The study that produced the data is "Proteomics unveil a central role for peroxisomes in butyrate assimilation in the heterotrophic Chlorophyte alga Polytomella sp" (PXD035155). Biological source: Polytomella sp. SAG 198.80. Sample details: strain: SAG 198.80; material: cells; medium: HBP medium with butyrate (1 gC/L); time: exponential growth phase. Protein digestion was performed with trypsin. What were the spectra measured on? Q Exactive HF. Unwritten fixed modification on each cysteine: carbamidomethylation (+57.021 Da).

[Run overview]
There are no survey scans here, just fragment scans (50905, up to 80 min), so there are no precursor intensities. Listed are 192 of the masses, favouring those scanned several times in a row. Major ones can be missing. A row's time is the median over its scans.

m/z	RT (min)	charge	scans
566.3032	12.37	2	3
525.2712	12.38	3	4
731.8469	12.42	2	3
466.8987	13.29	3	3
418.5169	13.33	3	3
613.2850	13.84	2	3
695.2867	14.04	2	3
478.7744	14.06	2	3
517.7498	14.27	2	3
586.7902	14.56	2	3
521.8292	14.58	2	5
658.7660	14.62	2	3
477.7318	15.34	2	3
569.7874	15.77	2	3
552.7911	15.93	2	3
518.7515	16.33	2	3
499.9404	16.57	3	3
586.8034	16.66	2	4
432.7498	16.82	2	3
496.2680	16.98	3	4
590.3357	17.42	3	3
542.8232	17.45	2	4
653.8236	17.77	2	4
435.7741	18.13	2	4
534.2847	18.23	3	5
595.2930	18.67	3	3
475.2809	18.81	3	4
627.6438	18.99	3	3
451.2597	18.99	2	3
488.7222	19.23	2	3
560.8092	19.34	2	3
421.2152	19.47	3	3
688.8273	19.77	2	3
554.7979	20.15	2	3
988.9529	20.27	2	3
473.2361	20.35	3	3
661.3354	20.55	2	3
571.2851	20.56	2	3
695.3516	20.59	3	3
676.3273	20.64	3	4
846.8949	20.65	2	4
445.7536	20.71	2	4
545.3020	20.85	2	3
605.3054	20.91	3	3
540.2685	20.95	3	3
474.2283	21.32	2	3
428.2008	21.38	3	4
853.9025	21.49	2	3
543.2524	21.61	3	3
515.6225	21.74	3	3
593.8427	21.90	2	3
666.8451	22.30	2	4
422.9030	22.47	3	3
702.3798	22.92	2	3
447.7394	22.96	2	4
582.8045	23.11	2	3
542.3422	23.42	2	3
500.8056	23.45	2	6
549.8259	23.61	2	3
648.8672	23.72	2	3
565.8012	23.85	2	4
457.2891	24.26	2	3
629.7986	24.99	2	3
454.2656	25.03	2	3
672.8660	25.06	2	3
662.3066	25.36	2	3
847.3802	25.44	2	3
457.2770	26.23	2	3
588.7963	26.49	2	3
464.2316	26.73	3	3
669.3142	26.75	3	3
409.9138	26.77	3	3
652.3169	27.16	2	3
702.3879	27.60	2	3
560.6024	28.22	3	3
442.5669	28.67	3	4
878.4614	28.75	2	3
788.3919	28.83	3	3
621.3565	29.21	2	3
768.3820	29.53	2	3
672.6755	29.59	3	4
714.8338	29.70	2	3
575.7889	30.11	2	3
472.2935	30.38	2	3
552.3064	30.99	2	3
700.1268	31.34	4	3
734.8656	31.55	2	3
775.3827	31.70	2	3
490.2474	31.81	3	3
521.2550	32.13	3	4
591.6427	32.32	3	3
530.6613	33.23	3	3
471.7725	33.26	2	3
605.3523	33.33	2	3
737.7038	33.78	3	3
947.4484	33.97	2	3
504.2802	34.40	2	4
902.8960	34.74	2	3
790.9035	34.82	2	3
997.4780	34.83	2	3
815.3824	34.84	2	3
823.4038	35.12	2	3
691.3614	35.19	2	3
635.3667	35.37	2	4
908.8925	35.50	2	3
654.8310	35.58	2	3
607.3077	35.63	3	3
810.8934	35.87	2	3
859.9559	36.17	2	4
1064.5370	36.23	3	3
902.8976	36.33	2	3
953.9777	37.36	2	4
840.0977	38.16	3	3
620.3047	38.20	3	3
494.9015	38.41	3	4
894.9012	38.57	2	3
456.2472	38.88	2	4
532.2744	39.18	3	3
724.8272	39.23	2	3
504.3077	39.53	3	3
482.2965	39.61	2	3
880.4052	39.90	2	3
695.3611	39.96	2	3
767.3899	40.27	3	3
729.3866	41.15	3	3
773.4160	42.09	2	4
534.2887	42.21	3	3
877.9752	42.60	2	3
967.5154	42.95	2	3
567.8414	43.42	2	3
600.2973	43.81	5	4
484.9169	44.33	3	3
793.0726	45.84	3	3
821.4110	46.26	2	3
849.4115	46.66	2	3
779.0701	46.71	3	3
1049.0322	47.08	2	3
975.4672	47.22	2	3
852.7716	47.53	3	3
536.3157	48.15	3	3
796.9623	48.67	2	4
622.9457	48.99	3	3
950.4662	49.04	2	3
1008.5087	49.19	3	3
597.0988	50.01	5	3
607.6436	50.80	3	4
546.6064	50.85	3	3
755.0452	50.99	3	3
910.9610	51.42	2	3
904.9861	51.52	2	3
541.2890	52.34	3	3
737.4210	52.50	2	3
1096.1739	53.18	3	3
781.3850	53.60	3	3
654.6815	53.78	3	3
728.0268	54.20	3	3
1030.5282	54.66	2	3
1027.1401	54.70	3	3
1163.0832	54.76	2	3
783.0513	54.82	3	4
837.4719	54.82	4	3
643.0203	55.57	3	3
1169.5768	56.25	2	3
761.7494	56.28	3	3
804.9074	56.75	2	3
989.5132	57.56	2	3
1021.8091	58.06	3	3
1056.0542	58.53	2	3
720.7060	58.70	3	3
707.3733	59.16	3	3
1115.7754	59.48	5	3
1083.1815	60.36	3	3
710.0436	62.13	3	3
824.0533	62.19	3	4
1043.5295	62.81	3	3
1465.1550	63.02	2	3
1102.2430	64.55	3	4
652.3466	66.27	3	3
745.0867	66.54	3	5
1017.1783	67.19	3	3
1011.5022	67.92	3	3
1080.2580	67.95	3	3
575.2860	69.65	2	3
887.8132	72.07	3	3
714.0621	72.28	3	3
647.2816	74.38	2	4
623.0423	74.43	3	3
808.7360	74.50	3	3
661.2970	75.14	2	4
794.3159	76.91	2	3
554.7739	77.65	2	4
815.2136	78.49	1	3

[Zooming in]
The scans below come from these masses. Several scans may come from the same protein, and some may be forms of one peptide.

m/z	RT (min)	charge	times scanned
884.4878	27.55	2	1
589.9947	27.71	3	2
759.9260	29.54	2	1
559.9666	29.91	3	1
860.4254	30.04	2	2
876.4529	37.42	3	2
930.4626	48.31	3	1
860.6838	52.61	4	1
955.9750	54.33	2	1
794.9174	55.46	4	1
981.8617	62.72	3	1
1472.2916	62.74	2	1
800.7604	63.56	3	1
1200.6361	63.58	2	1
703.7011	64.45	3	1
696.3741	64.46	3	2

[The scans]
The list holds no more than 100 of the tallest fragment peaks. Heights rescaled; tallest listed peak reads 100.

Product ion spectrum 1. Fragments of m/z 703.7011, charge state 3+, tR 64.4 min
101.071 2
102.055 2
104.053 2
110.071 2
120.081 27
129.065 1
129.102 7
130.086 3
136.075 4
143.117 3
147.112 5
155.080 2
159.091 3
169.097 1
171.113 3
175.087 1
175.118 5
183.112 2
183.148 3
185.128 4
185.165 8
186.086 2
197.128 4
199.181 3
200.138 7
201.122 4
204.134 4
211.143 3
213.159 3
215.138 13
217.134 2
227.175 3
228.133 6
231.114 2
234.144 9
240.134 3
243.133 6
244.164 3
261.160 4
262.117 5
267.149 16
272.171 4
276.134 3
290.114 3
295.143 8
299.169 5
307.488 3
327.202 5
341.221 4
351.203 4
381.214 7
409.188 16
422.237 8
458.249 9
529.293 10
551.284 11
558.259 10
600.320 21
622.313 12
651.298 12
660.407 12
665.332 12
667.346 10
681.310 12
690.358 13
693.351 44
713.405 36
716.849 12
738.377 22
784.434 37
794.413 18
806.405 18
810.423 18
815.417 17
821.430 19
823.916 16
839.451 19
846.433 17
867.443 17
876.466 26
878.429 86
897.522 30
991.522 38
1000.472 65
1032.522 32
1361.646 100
Identified fragments:
147.112 → y1
234.144 → y2
381.214 → y3
810.423 → y7
1361.646 → y12
794.413 → y14²⁺
295.143 → b2
409.188 → b3
1000.472 → b8
129.102 → y1-H2O
130.086 → y1-NH3
867.443 → b7-H2O
267.149 → a2
120.081 → F immonium
Rank 1: FFNIILDDVSITNLTFSK with a sodium ion in place of a proton (+21.982 Da); the site is not settled (0.90)

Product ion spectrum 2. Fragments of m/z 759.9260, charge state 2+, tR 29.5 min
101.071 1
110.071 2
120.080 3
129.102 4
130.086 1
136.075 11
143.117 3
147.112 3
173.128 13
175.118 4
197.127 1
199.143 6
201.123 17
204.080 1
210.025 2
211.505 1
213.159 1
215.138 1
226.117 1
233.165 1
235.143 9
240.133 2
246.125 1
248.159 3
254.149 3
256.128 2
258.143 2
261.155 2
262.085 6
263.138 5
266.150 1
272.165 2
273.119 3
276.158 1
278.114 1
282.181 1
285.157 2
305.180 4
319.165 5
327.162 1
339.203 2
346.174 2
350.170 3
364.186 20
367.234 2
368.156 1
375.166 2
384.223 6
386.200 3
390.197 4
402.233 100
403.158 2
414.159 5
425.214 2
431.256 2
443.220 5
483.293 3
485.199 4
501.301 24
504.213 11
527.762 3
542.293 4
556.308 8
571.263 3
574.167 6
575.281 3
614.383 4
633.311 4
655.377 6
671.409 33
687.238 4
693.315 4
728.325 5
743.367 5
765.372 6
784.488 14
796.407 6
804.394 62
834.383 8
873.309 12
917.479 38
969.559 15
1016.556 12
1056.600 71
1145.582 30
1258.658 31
Identified fragments:
147.112 → y1
248.159 → y2
305.180 → y3
402.233 → y4
501.301 → y5
614.383 → y6
671.409 → y7
784.488 → y8
969.559 → y10
1056.600 → y11
201.123 → b2
364.186 → b3
129.102 → y1-H2O
130.086 → y1-NH3
384.223 → y4-H2O
483.293 → y5-H2O
346.174 → b3-H2O
173.128 → a2
197.127 → internal-VP
213.159 → internal-IV
235.143 → internal-VY-CO
254.149 → internal-VPG
256.128 → internal-PGT
263.138 → internal-VY
273.119 → internal-SGQ
350.170 → internal-YVS
367.234 → internal-GIVP
386.200 → internal-SGQL
101.071 → Q immonium
136.075 → Y immonium
Rank 1: TVYVSGQLGIVPGTK (0.99)

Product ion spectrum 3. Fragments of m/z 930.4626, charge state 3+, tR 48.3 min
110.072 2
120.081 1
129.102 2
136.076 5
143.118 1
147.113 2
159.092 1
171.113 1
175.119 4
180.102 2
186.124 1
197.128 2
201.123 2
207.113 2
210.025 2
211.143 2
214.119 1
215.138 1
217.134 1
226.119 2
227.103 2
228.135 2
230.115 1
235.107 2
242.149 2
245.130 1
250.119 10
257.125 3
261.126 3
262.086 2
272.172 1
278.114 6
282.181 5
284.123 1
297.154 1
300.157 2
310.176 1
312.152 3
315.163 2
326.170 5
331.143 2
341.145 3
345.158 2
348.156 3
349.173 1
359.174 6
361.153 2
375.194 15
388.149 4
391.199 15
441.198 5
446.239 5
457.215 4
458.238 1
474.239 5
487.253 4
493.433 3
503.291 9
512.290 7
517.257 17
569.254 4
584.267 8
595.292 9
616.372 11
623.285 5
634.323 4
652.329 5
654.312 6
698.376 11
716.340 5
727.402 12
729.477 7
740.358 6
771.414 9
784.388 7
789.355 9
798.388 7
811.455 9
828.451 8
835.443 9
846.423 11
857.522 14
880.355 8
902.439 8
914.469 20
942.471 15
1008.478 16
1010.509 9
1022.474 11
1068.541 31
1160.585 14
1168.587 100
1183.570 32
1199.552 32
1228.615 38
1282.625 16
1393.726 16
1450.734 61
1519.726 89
Identified fragments:
147.113 → y1
349.173 → y3
517.257 → y5
727.402 → y7
828.451 → y8
942.471 → y9
1168.587 → y11
1228.615 → y22²⁺
654.312 → b11²⁺
129.102 → y1-H2O
1022.474 → b18-H2O²⁺
282.181 → internal-LPA
341.145 → internal-PEN
391.199 → internal-DFK
652.329 → internal-PENTPL
120.081 → F immonium
Rank 1: ACTQEDFKDVISLLPENTPLPASDK at M+1 (0.45); alternatively none of these (0.55)

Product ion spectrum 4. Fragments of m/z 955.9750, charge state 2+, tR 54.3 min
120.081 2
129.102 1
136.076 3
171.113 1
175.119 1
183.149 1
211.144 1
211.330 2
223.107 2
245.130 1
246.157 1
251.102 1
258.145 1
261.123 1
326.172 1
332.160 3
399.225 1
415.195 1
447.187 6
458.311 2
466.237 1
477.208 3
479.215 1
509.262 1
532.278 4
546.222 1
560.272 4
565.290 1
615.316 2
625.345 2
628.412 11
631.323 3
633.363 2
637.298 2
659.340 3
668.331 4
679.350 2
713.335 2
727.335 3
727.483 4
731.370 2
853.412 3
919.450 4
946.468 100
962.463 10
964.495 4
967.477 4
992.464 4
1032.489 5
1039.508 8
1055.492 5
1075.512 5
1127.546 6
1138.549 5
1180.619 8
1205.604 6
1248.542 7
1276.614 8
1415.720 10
Identified fragments: -
Rank 1: no reliable match

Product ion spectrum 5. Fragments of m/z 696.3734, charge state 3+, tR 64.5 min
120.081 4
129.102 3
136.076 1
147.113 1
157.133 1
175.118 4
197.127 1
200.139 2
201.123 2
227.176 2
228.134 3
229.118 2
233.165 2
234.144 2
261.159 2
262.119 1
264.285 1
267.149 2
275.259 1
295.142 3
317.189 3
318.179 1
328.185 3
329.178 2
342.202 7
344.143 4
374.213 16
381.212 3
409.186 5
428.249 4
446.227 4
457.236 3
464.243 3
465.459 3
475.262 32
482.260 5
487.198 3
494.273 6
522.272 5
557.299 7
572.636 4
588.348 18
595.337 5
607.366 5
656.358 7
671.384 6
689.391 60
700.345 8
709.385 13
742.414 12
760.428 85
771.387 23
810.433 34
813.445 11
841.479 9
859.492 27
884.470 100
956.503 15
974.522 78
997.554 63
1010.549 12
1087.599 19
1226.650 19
Relative to scan 1, the neutral mass is about 21.98 Da lighter. The peaks in common include scan 1's b2, b3, y1, y2, y3 and y7.
Identified fragments:
147.113 → y1
234.144 → y2
381.212 → y3
482.260 → y4
595.337 → y5
709.385 → y6
810.433 → y7
1010.549 → y9
295.142 → b2
409.186 → b3
522.272 → b4
129.102 → y1-H2O
464.243 → y4-H2O
267.149 → a2
494.273 → a4
120.081 → F immonium
Rank 1: FFNIILDDVSITNLTFSK (0.90)

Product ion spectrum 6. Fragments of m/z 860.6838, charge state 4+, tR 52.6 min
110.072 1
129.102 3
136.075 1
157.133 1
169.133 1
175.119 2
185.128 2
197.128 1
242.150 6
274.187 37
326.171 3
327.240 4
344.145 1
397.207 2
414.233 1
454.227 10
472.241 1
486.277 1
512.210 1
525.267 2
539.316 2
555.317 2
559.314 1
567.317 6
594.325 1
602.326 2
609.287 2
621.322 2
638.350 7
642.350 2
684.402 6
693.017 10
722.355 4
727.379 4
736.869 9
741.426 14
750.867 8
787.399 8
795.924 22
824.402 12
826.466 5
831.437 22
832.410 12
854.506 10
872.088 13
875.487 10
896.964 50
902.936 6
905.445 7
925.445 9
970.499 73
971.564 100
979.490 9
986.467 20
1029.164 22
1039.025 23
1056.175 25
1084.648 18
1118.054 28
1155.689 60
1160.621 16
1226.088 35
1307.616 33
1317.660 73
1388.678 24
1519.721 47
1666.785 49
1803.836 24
Identified fragments:
175.119 → y1
274.187 → y2
875.487 → y7
795.924 → y12²⁺
831.437 → y13²⁺
896.964 → y14²⁺
970.499 → y15²⁺
1039.025 → y16²⁺
693.017 → y16³⁺
1118.054 → y18²⁺
1226.088 → y20²⁺
1307.616 → y21²⁺
872.088 → y21³⁺
986.467 → y24³⁺
1029.164 → y25³⁺
832.410 → y28⁴⁺
185.128 → b2
242.150 → b3
826.466 → b8
750.867 → b14²⁺
824.402 → b15²⁺
925.445 → b17²⁺
1056.175 → b27³⁺
787.399 → y12-NH3²⁺
157.133 → a2
344.145 → internal-DEV
414.233 → internal-GIKD
472.241 → internal-KDEV
110.072 → H immonium
136.075 → Y immonium
Rank 1: LAGIKDEVYSEGTHFMAPWFERPIIYDVR (0.99)

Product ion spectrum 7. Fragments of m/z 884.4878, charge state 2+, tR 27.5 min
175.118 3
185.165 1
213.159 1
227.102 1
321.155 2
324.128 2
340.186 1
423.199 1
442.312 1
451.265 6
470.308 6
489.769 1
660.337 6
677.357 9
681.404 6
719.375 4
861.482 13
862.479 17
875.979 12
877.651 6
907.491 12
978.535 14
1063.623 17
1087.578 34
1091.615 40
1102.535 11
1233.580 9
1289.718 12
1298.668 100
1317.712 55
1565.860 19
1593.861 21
Identified fragments:
175.118 → y1
451.265 → y3
677.357 → y5
861.482 → y7
1087.578 → y9
1298.668 → y11
213.159 → b2
470.308 → b4
681.404 → b6
907.491 → b8
978.535 → b9
489.769 → b9²⁺
1091.615 → b10
1317.712 → b12
1593.861 → b14
321.155 → y2-NH3
660.337 → y5-NH3
719.375 → y12-NH3²⁺
185.165 → a2
442.312 → a4
1063.623 → a10
1289.718 → a12
1565.860 → a14
875.979 → precursor-NH3²⁺
227.102 → internal-PE
340.186 → internal-LPE
Rank 1: VLTRPNPEALPEIYR (0.99)

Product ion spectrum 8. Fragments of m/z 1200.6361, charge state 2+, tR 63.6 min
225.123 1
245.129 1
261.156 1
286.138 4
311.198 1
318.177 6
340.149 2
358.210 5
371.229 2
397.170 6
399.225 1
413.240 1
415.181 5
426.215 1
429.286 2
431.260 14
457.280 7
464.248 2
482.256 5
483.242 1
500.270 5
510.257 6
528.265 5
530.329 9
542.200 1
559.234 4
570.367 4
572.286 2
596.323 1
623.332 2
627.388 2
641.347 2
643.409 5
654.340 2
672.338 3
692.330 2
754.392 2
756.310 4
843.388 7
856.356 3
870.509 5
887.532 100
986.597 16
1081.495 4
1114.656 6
Identified fragments:
261.156 → y2
318.177 → y3
431.260 → y4
530.329 → y5
643.409 → y6
887.532 → y8
986.597 → y9
1114.656 → y10
415.181 → b4
528.265 → b5
641.347 → b6
870.509 → y8-NH3
225.123 → b2-H2O
340.149 → b3-H2O
397.170 → b4-H2O
510.257 → b5-H2O
623.332 → b6-H2O
500.270 → a5
245.129 → internal-PF
286.138 → internal-LDG
358.210 → internal-PFL
371.229 → internal-GLLS
399.225 → internal-LDGL
457.280 → internal-VPFL
570.367 → internal-PFLVL
627.388 → internal-PFLVLG
Rank 1: ELDGLLSDENLSQVPFLVLGNK (0.99)

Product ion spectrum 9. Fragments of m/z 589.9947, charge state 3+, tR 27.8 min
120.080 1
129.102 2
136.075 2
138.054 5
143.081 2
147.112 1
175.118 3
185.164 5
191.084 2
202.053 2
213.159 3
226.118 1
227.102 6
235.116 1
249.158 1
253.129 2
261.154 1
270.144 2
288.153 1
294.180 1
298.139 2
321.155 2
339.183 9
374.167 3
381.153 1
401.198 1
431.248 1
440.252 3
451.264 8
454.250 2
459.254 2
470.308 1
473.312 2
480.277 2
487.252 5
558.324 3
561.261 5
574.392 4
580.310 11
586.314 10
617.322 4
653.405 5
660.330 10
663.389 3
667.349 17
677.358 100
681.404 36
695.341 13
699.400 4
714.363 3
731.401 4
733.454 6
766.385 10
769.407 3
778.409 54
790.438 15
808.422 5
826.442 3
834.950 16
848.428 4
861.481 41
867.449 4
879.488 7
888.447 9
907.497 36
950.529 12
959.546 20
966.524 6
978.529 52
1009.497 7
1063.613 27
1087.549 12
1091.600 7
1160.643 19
The same neutral mass as scan 7, at another charge and at about the same time. The peaks in common include that scan's b6, b8, b9, b10, y1, y3, y5 and y7.
Identified fragments:
175.118 → y1
451.264 → y3
580.310 → y4
677.358 → y5
339.183 → y5²⁺
790.438 → y6
861.481 → y7
431.248 → y7²⁺
778.409 → y13²⁺
834.950 → y14²⁺
213.159 → b2
470.308 → b4
681.404 → b6
907.497 → b8
454.250 → b8²⁺
978.529 → b9
1091.600 → b10
321.155 → y2-NH3
660.330 → y5-NH3
487.252 → y8-NH3²⁺
769.407 → y13-H2O²⁺
826.442 → y14-NH3²⁺
663.389 → b6-H2O
185.164 → a2
653.405 → a6
227.102 → internal-PE
298.139 → internal-PEA
136.075 → Y immonium
Rank 1: VLTRPNPEALPEIYR (0.99)

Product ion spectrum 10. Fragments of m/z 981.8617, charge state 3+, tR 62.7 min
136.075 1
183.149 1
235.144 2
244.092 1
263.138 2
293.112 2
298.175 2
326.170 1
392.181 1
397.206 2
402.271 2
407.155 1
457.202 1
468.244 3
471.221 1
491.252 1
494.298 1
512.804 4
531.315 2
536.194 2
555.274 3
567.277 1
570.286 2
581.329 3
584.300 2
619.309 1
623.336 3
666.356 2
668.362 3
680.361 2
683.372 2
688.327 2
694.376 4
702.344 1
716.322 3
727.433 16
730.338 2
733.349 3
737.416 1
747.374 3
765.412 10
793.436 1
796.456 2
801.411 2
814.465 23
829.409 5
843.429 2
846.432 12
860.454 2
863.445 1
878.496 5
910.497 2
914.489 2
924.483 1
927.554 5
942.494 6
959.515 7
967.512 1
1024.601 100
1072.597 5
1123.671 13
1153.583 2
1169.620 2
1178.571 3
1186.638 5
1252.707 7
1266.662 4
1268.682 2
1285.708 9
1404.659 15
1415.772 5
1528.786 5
Identified fragments:
402.271 → y4
531.315 → y5
727.433 → y7
814.465 → y8
927.554 → y9
1024.601 → y10
512.804 → y10²⁺
1123.671 → y11
1252.707 → y12
1415.772 → y13
263.138 → b2
491.252 → b4
619.309 → b6
733.349 → b7
846.432 → b8
959.515 → b9
1072.597 → b10
1186.638 → b11
1285.708 → b12
1528.786 → b14
796.456 → y8-H2O
716.322 → b7-NH3
829.409 → b8-NH3
942.494 → b9-NH3
1169.620 → b11-NH3
1268.682 → b12-NH3
235.144 → a2
244.092 → internal-NE
293.112 → internal-EY
298.175 → internal-PIS
326.170 → internal-EVP
392.181 → internal-YLD
397.206 → internal-PVEA
407.155 → internal-NEY
457.202 → internal-NVNE
468.244 → internal-PVEAA
494.298 → internal-PISPV
536.194 → internal-NEYE
581.329 → internal-PVEAAI
623.336 → internal-PISPVE
136.075 → Y immonium
Rank 1: VYLDAGNLLLNVNEYEVPISPVEAAIK (0.99)

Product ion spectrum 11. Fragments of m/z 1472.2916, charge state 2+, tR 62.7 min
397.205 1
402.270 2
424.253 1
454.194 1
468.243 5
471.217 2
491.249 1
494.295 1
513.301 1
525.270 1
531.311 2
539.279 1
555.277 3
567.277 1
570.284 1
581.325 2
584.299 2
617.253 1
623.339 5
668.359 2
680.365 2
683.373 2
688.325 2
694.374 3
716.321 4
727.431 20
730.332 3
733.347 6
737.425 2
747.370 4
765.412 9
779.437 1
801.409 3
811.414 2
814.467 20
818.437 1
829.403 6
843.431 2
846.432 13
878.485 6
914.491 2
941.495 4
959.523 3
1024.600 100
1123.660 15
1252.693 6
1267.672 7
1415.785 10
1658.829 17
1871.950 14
The same neutral mass as scan 10, in a different charge state and at about the same time. The peaks in common include scan 10's y4, y5, y7, y8, y10, y11, y12 and y13.
Identified fragments:
402.270 → y4
531.311 → y5
727.431 → y7
814.467 → y8
1024.600 → y10
1123.660 → y11
1252.693 → y12
1415.785 → y13
1871.950 → y17
491.249 → b4
733.347 → b7
846.432 → b8
959.523 → b9
513.301 → y5-H2O
716.321 → b7-NH3
829.403 → b8-NH3
941.495 → b9-H2O
818.437 → a8
397.205 → internal-PVEA
468.243 → internal-PVEAA
494.295 → internal-PISPV
581.325 → internal-PVEAAI
623.339 → internal-PISPVE
Rank 1: VYLDAGNLLLNVNEYEVPISPVEAAIK (0.99)

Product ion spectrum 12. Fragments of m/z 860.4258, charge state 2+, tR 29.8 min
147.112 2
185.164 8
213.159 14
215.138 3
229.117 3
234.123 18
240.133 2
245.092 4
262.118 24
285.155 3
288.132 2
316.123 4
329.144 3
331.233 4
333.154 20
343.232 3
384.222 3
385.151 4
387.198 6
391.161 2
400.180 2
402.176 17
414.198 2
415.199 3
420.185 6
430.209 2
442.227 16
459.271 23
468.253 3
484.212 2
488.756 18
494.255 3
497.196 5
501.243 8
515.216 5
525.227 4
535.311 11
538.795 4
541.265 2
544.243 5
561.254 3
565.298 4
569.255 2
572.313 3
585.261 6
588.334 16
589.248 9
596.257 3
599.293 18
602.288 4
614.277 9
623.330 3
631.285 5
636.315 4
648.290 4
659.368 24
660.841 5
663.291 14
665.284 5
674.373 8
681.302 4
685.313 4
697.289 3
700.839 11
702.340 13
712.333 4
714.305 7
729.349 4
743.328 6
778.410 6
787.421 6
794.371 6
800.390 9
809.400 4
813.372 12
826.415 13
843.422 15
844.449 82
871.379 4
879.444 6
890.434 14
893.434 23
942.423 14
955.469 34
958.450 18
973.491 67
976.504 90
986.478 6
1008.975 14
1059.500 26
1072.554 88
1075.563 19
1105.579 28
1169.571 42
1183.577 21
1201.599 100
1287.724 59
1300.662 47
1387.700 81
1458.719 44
Identified fragments:
147.112 → y1
331.233 → y3
588.334 → y5
659.368 → y6
787.421 → y7
844.449 → y8
973.491 → y9
1072.554 → y10
1201.599 → y11
1300.662 → y12
1387.700 → y13
262.118 → b2
333.154 → b3
420.185 → b4
648.290 → b6
245.092 → b2-NH3
402.176 → b4-H2O
501.243 → b5-H2O
729.349 → b7-H2O
234.123 → a2
229.117 → internal-VE
329.144 → internal-QAE
400.180 → internal-AEQA
414.198 → internal-VEGQ
442.227 → internal-EQAL
Rank 1: NFASVEVEGQAEQALK (0.99)

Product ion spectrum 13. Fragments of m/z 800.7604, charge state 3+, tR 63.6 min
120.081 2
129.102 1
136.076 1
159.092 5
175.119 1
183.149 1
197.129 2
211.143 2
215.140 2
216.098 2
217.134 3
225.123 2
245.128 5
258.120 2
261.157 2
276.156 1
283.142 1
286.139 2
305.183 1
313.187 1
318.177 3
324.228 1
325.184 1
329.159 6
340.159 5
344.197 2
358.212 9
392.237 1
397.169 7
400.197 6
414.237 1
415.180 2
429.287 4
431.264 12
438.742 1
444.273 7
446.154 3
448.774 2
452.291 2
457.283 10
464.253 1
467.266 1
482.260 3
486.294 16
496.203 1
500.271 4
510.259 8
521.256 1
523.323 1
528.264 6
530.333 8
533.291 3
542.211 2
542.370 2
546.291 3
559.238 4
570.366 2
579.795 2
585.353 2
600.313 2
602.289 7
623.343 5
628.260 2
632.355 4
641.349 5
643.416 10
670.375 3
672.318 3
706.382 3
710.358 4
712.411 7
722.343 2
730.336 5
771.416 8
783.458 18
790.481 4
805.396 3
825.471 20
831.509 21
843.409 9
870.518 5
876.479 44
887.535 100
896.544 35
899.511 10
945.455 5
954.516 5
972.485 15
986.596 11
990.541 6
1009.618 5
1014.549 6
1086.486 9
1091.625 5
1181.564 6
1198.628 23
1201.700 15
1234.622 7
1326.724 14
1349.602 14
Same neutral mass as scan 8, in a different charge state and at about the same time. The peaks in common include scan 8's b6, y2, y3, y4, y5, y6, y8 and y9.
Identified fragments:
261.157 → y2
318.177 → y3
431.264 → y4
530.333 → y5
643.416 → y6
790.481 → y7
887.535 → y8
444.273 → y8²⁺
986.596 → y9
1201.700 → y11
415.180 → b4
528.264 → b5
641.349 → b6
843.409 → b8
1086.486 → b10
129.102 → y1-H2O
414.237 → y4-NH3
870.518 → y8-NH3
225.123 → b2-H2O
397.169 → b4-H2O
510.259 → b5-H2O
623.343 → b6-H2O
1181.564 → b11-H2O
215.140 → a2
500.271 → a5
286.139 → internal-LDG
325.184 → internal-QVP
344.197 → internal-VPF
358.212 → internal-PFL
446.154 → internal-SDEN
457.283 → internal-VPFL
570.366 → internal-PFLVL
120.081 → F immonium
Rank 1: ELDGLLSDENLSQVPFLVLGNK (0.99)

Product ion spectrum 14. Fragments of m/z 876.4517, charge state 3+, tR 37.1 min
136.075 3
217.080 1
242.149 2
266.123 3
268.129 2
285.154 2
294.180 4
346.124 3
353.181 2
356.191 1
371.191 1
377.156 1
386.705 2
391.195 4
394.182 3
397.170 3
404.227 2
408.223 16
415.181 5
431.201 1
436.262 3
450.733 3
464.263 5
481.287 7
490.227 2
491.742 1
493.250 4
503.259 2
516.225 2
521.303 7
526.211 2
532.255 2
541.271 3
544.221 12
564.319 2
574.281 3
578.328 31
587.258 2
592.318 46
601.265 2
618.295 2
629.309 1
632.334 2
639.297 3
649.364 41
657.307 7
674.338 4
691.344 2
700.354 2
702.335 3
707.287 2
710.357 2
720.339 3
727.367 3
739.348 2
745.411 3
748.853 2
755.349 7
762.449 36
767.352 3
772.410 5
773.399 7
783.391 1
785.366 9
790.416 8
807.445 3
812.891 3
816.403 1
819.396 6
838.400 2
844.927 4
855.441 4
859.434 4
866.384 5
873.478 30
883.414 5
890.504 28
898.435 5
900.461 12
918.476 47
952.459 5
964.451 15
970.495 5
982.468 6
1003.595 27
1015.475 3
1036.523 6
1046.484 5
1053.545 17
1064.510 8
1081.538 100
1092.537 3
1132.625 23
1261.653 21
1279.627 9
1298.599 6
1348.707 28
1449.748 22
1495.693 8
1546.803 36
Identified fragments:
294.180 → y2
408.223 → y3
521.303 → y4
578.328 → y5
649.364 → y6
762.449 → y7
890.504 → y8
1003.595 → y9
1132.625 → y10
1348.707 → y12
1449.748 → y13
1546.803 → y14
855.441 → y15²⁺
464.263 → b4
592.318 → b5
790.416 → b7
918.476 → b8
1081.538 → b9
541.271 → b9²⁺
1279.627 → b11
1495.693 → b13
812.891 → b14²⁺
391.195 → y3-NH3
632.334 → y6-NH3
745.411 → y7-NH3
873.478 → y8-NH3
772.410 → b7-H2O
773.399 → b7-NH3
386.705 → b7-H2O²⁺
900.461 → b8-H2O
450.733 → b8-H2O²⁺
1064.510 → b9-NH3
739.348 → b13-H2O²⁺
436.262 → a4
564.319 → a5
1053.545 → a9
217.080 → internal-SE
242.149 → internal-LQ
266.123 → internal-QH
285.154 → internal-GIN
346.124 → internal-SEE
353.181 → internal-ELQ-H2O
356.191 → internal-AGIN
371.191 → internal-ELQ
394.182 → internal-QHQ
415.181 → internal-PTSE
490.227 → internal-PTQY
493.250 → internal-VQHQ
544.221 → internal-PTSEE
657.307 → internal-PTSEEL
136.075 → Y immonium
Rank 1: VVQHQPTQYPTSEELQLAGINFK (0.99)

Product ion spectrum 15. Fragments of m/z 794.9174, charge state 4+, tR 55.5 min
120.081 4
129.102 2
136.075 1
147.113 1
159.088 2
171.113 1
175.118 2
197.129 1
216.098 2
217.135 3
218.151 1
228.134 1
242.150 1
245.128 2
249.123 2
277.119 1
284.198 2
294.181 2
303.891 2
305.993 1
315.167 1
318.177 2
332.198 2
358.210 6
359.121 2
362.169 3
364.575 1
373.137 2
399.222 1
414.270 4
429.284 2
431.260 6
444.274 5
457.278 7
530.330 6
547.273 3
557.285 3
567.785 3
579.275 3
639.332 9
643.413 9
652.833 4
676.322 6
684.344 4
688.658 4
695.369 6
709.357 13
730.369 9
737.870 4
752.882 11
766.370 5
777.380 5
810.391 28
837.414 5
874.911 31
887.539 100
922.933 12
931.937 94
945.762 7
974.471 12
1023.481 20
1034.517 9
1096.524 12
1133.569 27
Compared with scan 13, this peptide measures about 776.38 Da heavier. The peaks in common include that scan's y3, y4, y5, y6, y8 and y8²⁺.
Identified fragments:
147.113 → y1
318.177 → y3
431.260 → y4
530.330 → y5
643.413 → y6
887.539 → y8
444.274 → y8²⁺
277.119 → b2
777.380 → b6
567.785 → b9²⁺
652.833 → b11²⁺
709.357 → b12²⁺
752.882 → b13²⁺
810.391 → b14²⁺
874.911 → b15²⁺
931.937 → b16²⁺
129.102 → y1-H2O
922.933 → b16-H2O²⁺
1023.481 → b18-NH3²⁺
249.123 → a2
171.113 → internal-GL
197.129 → internal-VP
216.098 → internal-SQ
217.135 → internal-PF-CO
228.134 → internal-NL
245.128 → internal-PF
284.198 → internal-GLL
315.167 → internal-NLS
358.210 → internal-PFL
359.121 → internal-DEN
399.222 → internal-LDGL
457.278 → internal-VPFL
120.081 → F immonium
Rank 1: FEESRKELDGLLSDENLSQVPFLVLGNK (0.99)

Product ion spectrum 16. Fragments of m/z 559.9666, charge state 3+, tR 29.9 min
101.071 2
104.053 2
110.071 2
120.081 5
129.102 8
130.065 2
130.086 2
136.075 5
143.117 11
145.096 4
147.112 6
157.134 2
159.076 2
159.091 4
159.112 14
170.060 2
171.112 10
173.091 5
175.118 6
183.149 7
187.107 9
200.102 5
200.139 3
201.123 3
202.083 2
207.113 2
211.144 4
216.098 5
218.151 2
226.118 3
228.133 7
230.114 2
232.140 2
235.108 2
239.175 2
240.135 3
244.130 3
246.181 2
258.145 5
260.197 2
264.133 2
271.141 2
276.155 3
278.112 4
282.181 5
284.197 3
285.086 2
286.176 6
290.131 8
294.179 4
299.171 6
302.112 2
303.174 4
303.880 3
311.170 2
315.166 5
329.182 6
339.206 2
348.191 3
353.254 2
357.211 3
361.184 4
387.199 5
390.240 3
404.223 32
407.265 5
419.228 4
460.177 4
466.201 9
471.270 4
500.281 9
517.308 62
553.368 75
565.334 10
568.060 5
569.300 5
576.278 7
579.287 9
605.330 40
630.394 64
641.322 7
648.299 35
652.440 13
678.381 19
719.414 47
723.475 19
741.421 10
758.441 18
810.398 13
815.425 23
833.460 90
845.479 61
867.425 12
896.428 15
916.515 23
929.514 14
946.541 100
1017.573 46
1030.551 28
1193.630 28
Identified fragments:
175.118 → y1
303.174 → y2
404.223 → y3
517.308 → y4
630.394 → y5
758.441 → y6
845.479 → y7
916.515 → y8
1030.551 → y9
1193.630 → y10
187.107 → b2
286.176 → b3
357.211 → b4
387.199 → y3-NH3
500.281 → y4-NH3
741.421 → y6-NH3
339.206 → b4-H2O
159.112 → a2
299.171 → internal-VAQ
311.170 → internal-SQL-H2O
329.182 → internal-SQL
101.071 → Q immonium
136.075 → Y immonium
Rank 1: SVVAQYNASQLLTQR (0.99)

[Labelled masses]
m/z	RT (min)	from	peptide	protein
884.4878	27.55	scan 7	VLTRPNPEALPEIYR	Prohibitin (A0A7S0VRM3)
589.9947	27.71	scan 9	VLTRPNPEALPEIYR	Prohibitin (A0A7S0VRM3)
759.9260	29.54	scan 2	TVYVSGQLGIVPGTK	Uncharacterized protein (A0A7S0YI07)
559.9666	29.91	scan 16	SVVAQYNASQLLTQR	Prohibitin (A0A7S0VRM3)
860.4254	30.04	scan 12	NFASVEVEGQAEQALK	Uncharacterized protein (A0A7S0YI07)
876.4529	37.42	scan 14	VVQHQPTQYPTSEELQLAGINFK	Uncharacterized protein (A0A7S0VK49)
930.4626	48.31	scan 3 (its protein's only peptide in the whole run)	ACTQEDFKDVISLLPENTPLPASDK at M+1 (only a guess)	Uncharacterized protein (A0A7S0V6V9), if the peptide is right (rests on one peptide)
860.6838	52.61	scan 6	LAGIKDEVYSEGTHFMAPWFERPIIYDVR	Prohibitin (A0A7S0VRM3)
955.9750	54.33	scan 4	unassigned	-
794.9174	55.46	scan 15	FEESRKELDGLLSDENLSQVPFLVLGNK	Uncharacterized protein (A0A7S0VK49)
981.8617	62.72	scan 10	VYLDAGNLLLNVNEYEVPISPVEAAIK	Prohibitin (A0A7S0VRM3)
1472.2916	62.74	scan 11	VYLDAGNLLLNVNEYEVPISPVEAAIK	Prohibitin (A0A7S0VRM3)
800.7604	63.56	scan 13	ELDGLLSDENLSQVPFLVLGNK	Uncharacterized protein (A0A7S0VK49)
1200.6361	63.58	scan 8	ELDGLLSDENLSQVPFLVLGNK	Uncharacterized protein (A0A7S0VK49)
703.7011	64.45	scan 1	FFNIILDDVSITNLTFSK, carrying a sodium ion in place of a proton (+21.982 Da) at an undetermined site	Prohibitin (A0A7S0VRM3)
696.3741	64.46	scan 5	FFNIILDDVSITNLTFSK	Prohibitin (A0A7S0VRM3)

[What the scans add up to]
- Scans 1, 5, 6, 7, 9, 10, 11 and 16: 5 peptides of Prohibitin (PPAR00522_LOCUS22143, A0A7S0VRM3, Polytomella parva). These scans cover residues 64-92, 116-130, 151-165, 182-199 and 279-305 of its 307 residues.
- Scans 2 and 12: 2 peptides of Uncharacterized protein (PPAR00522_LOCUS7895, A0A7S0YI07, Polytomella parva). These scans cover residues 59-89 of its 159 residues.
- Scans 8, 13, 14 and 15: 3 peptides of Uncharacterized protein (PPAR00522_LOCUS21016, A0A7S0VK49, Polytomella parva). These scans cover residues 45-67 and 103-130 of its 192 residues.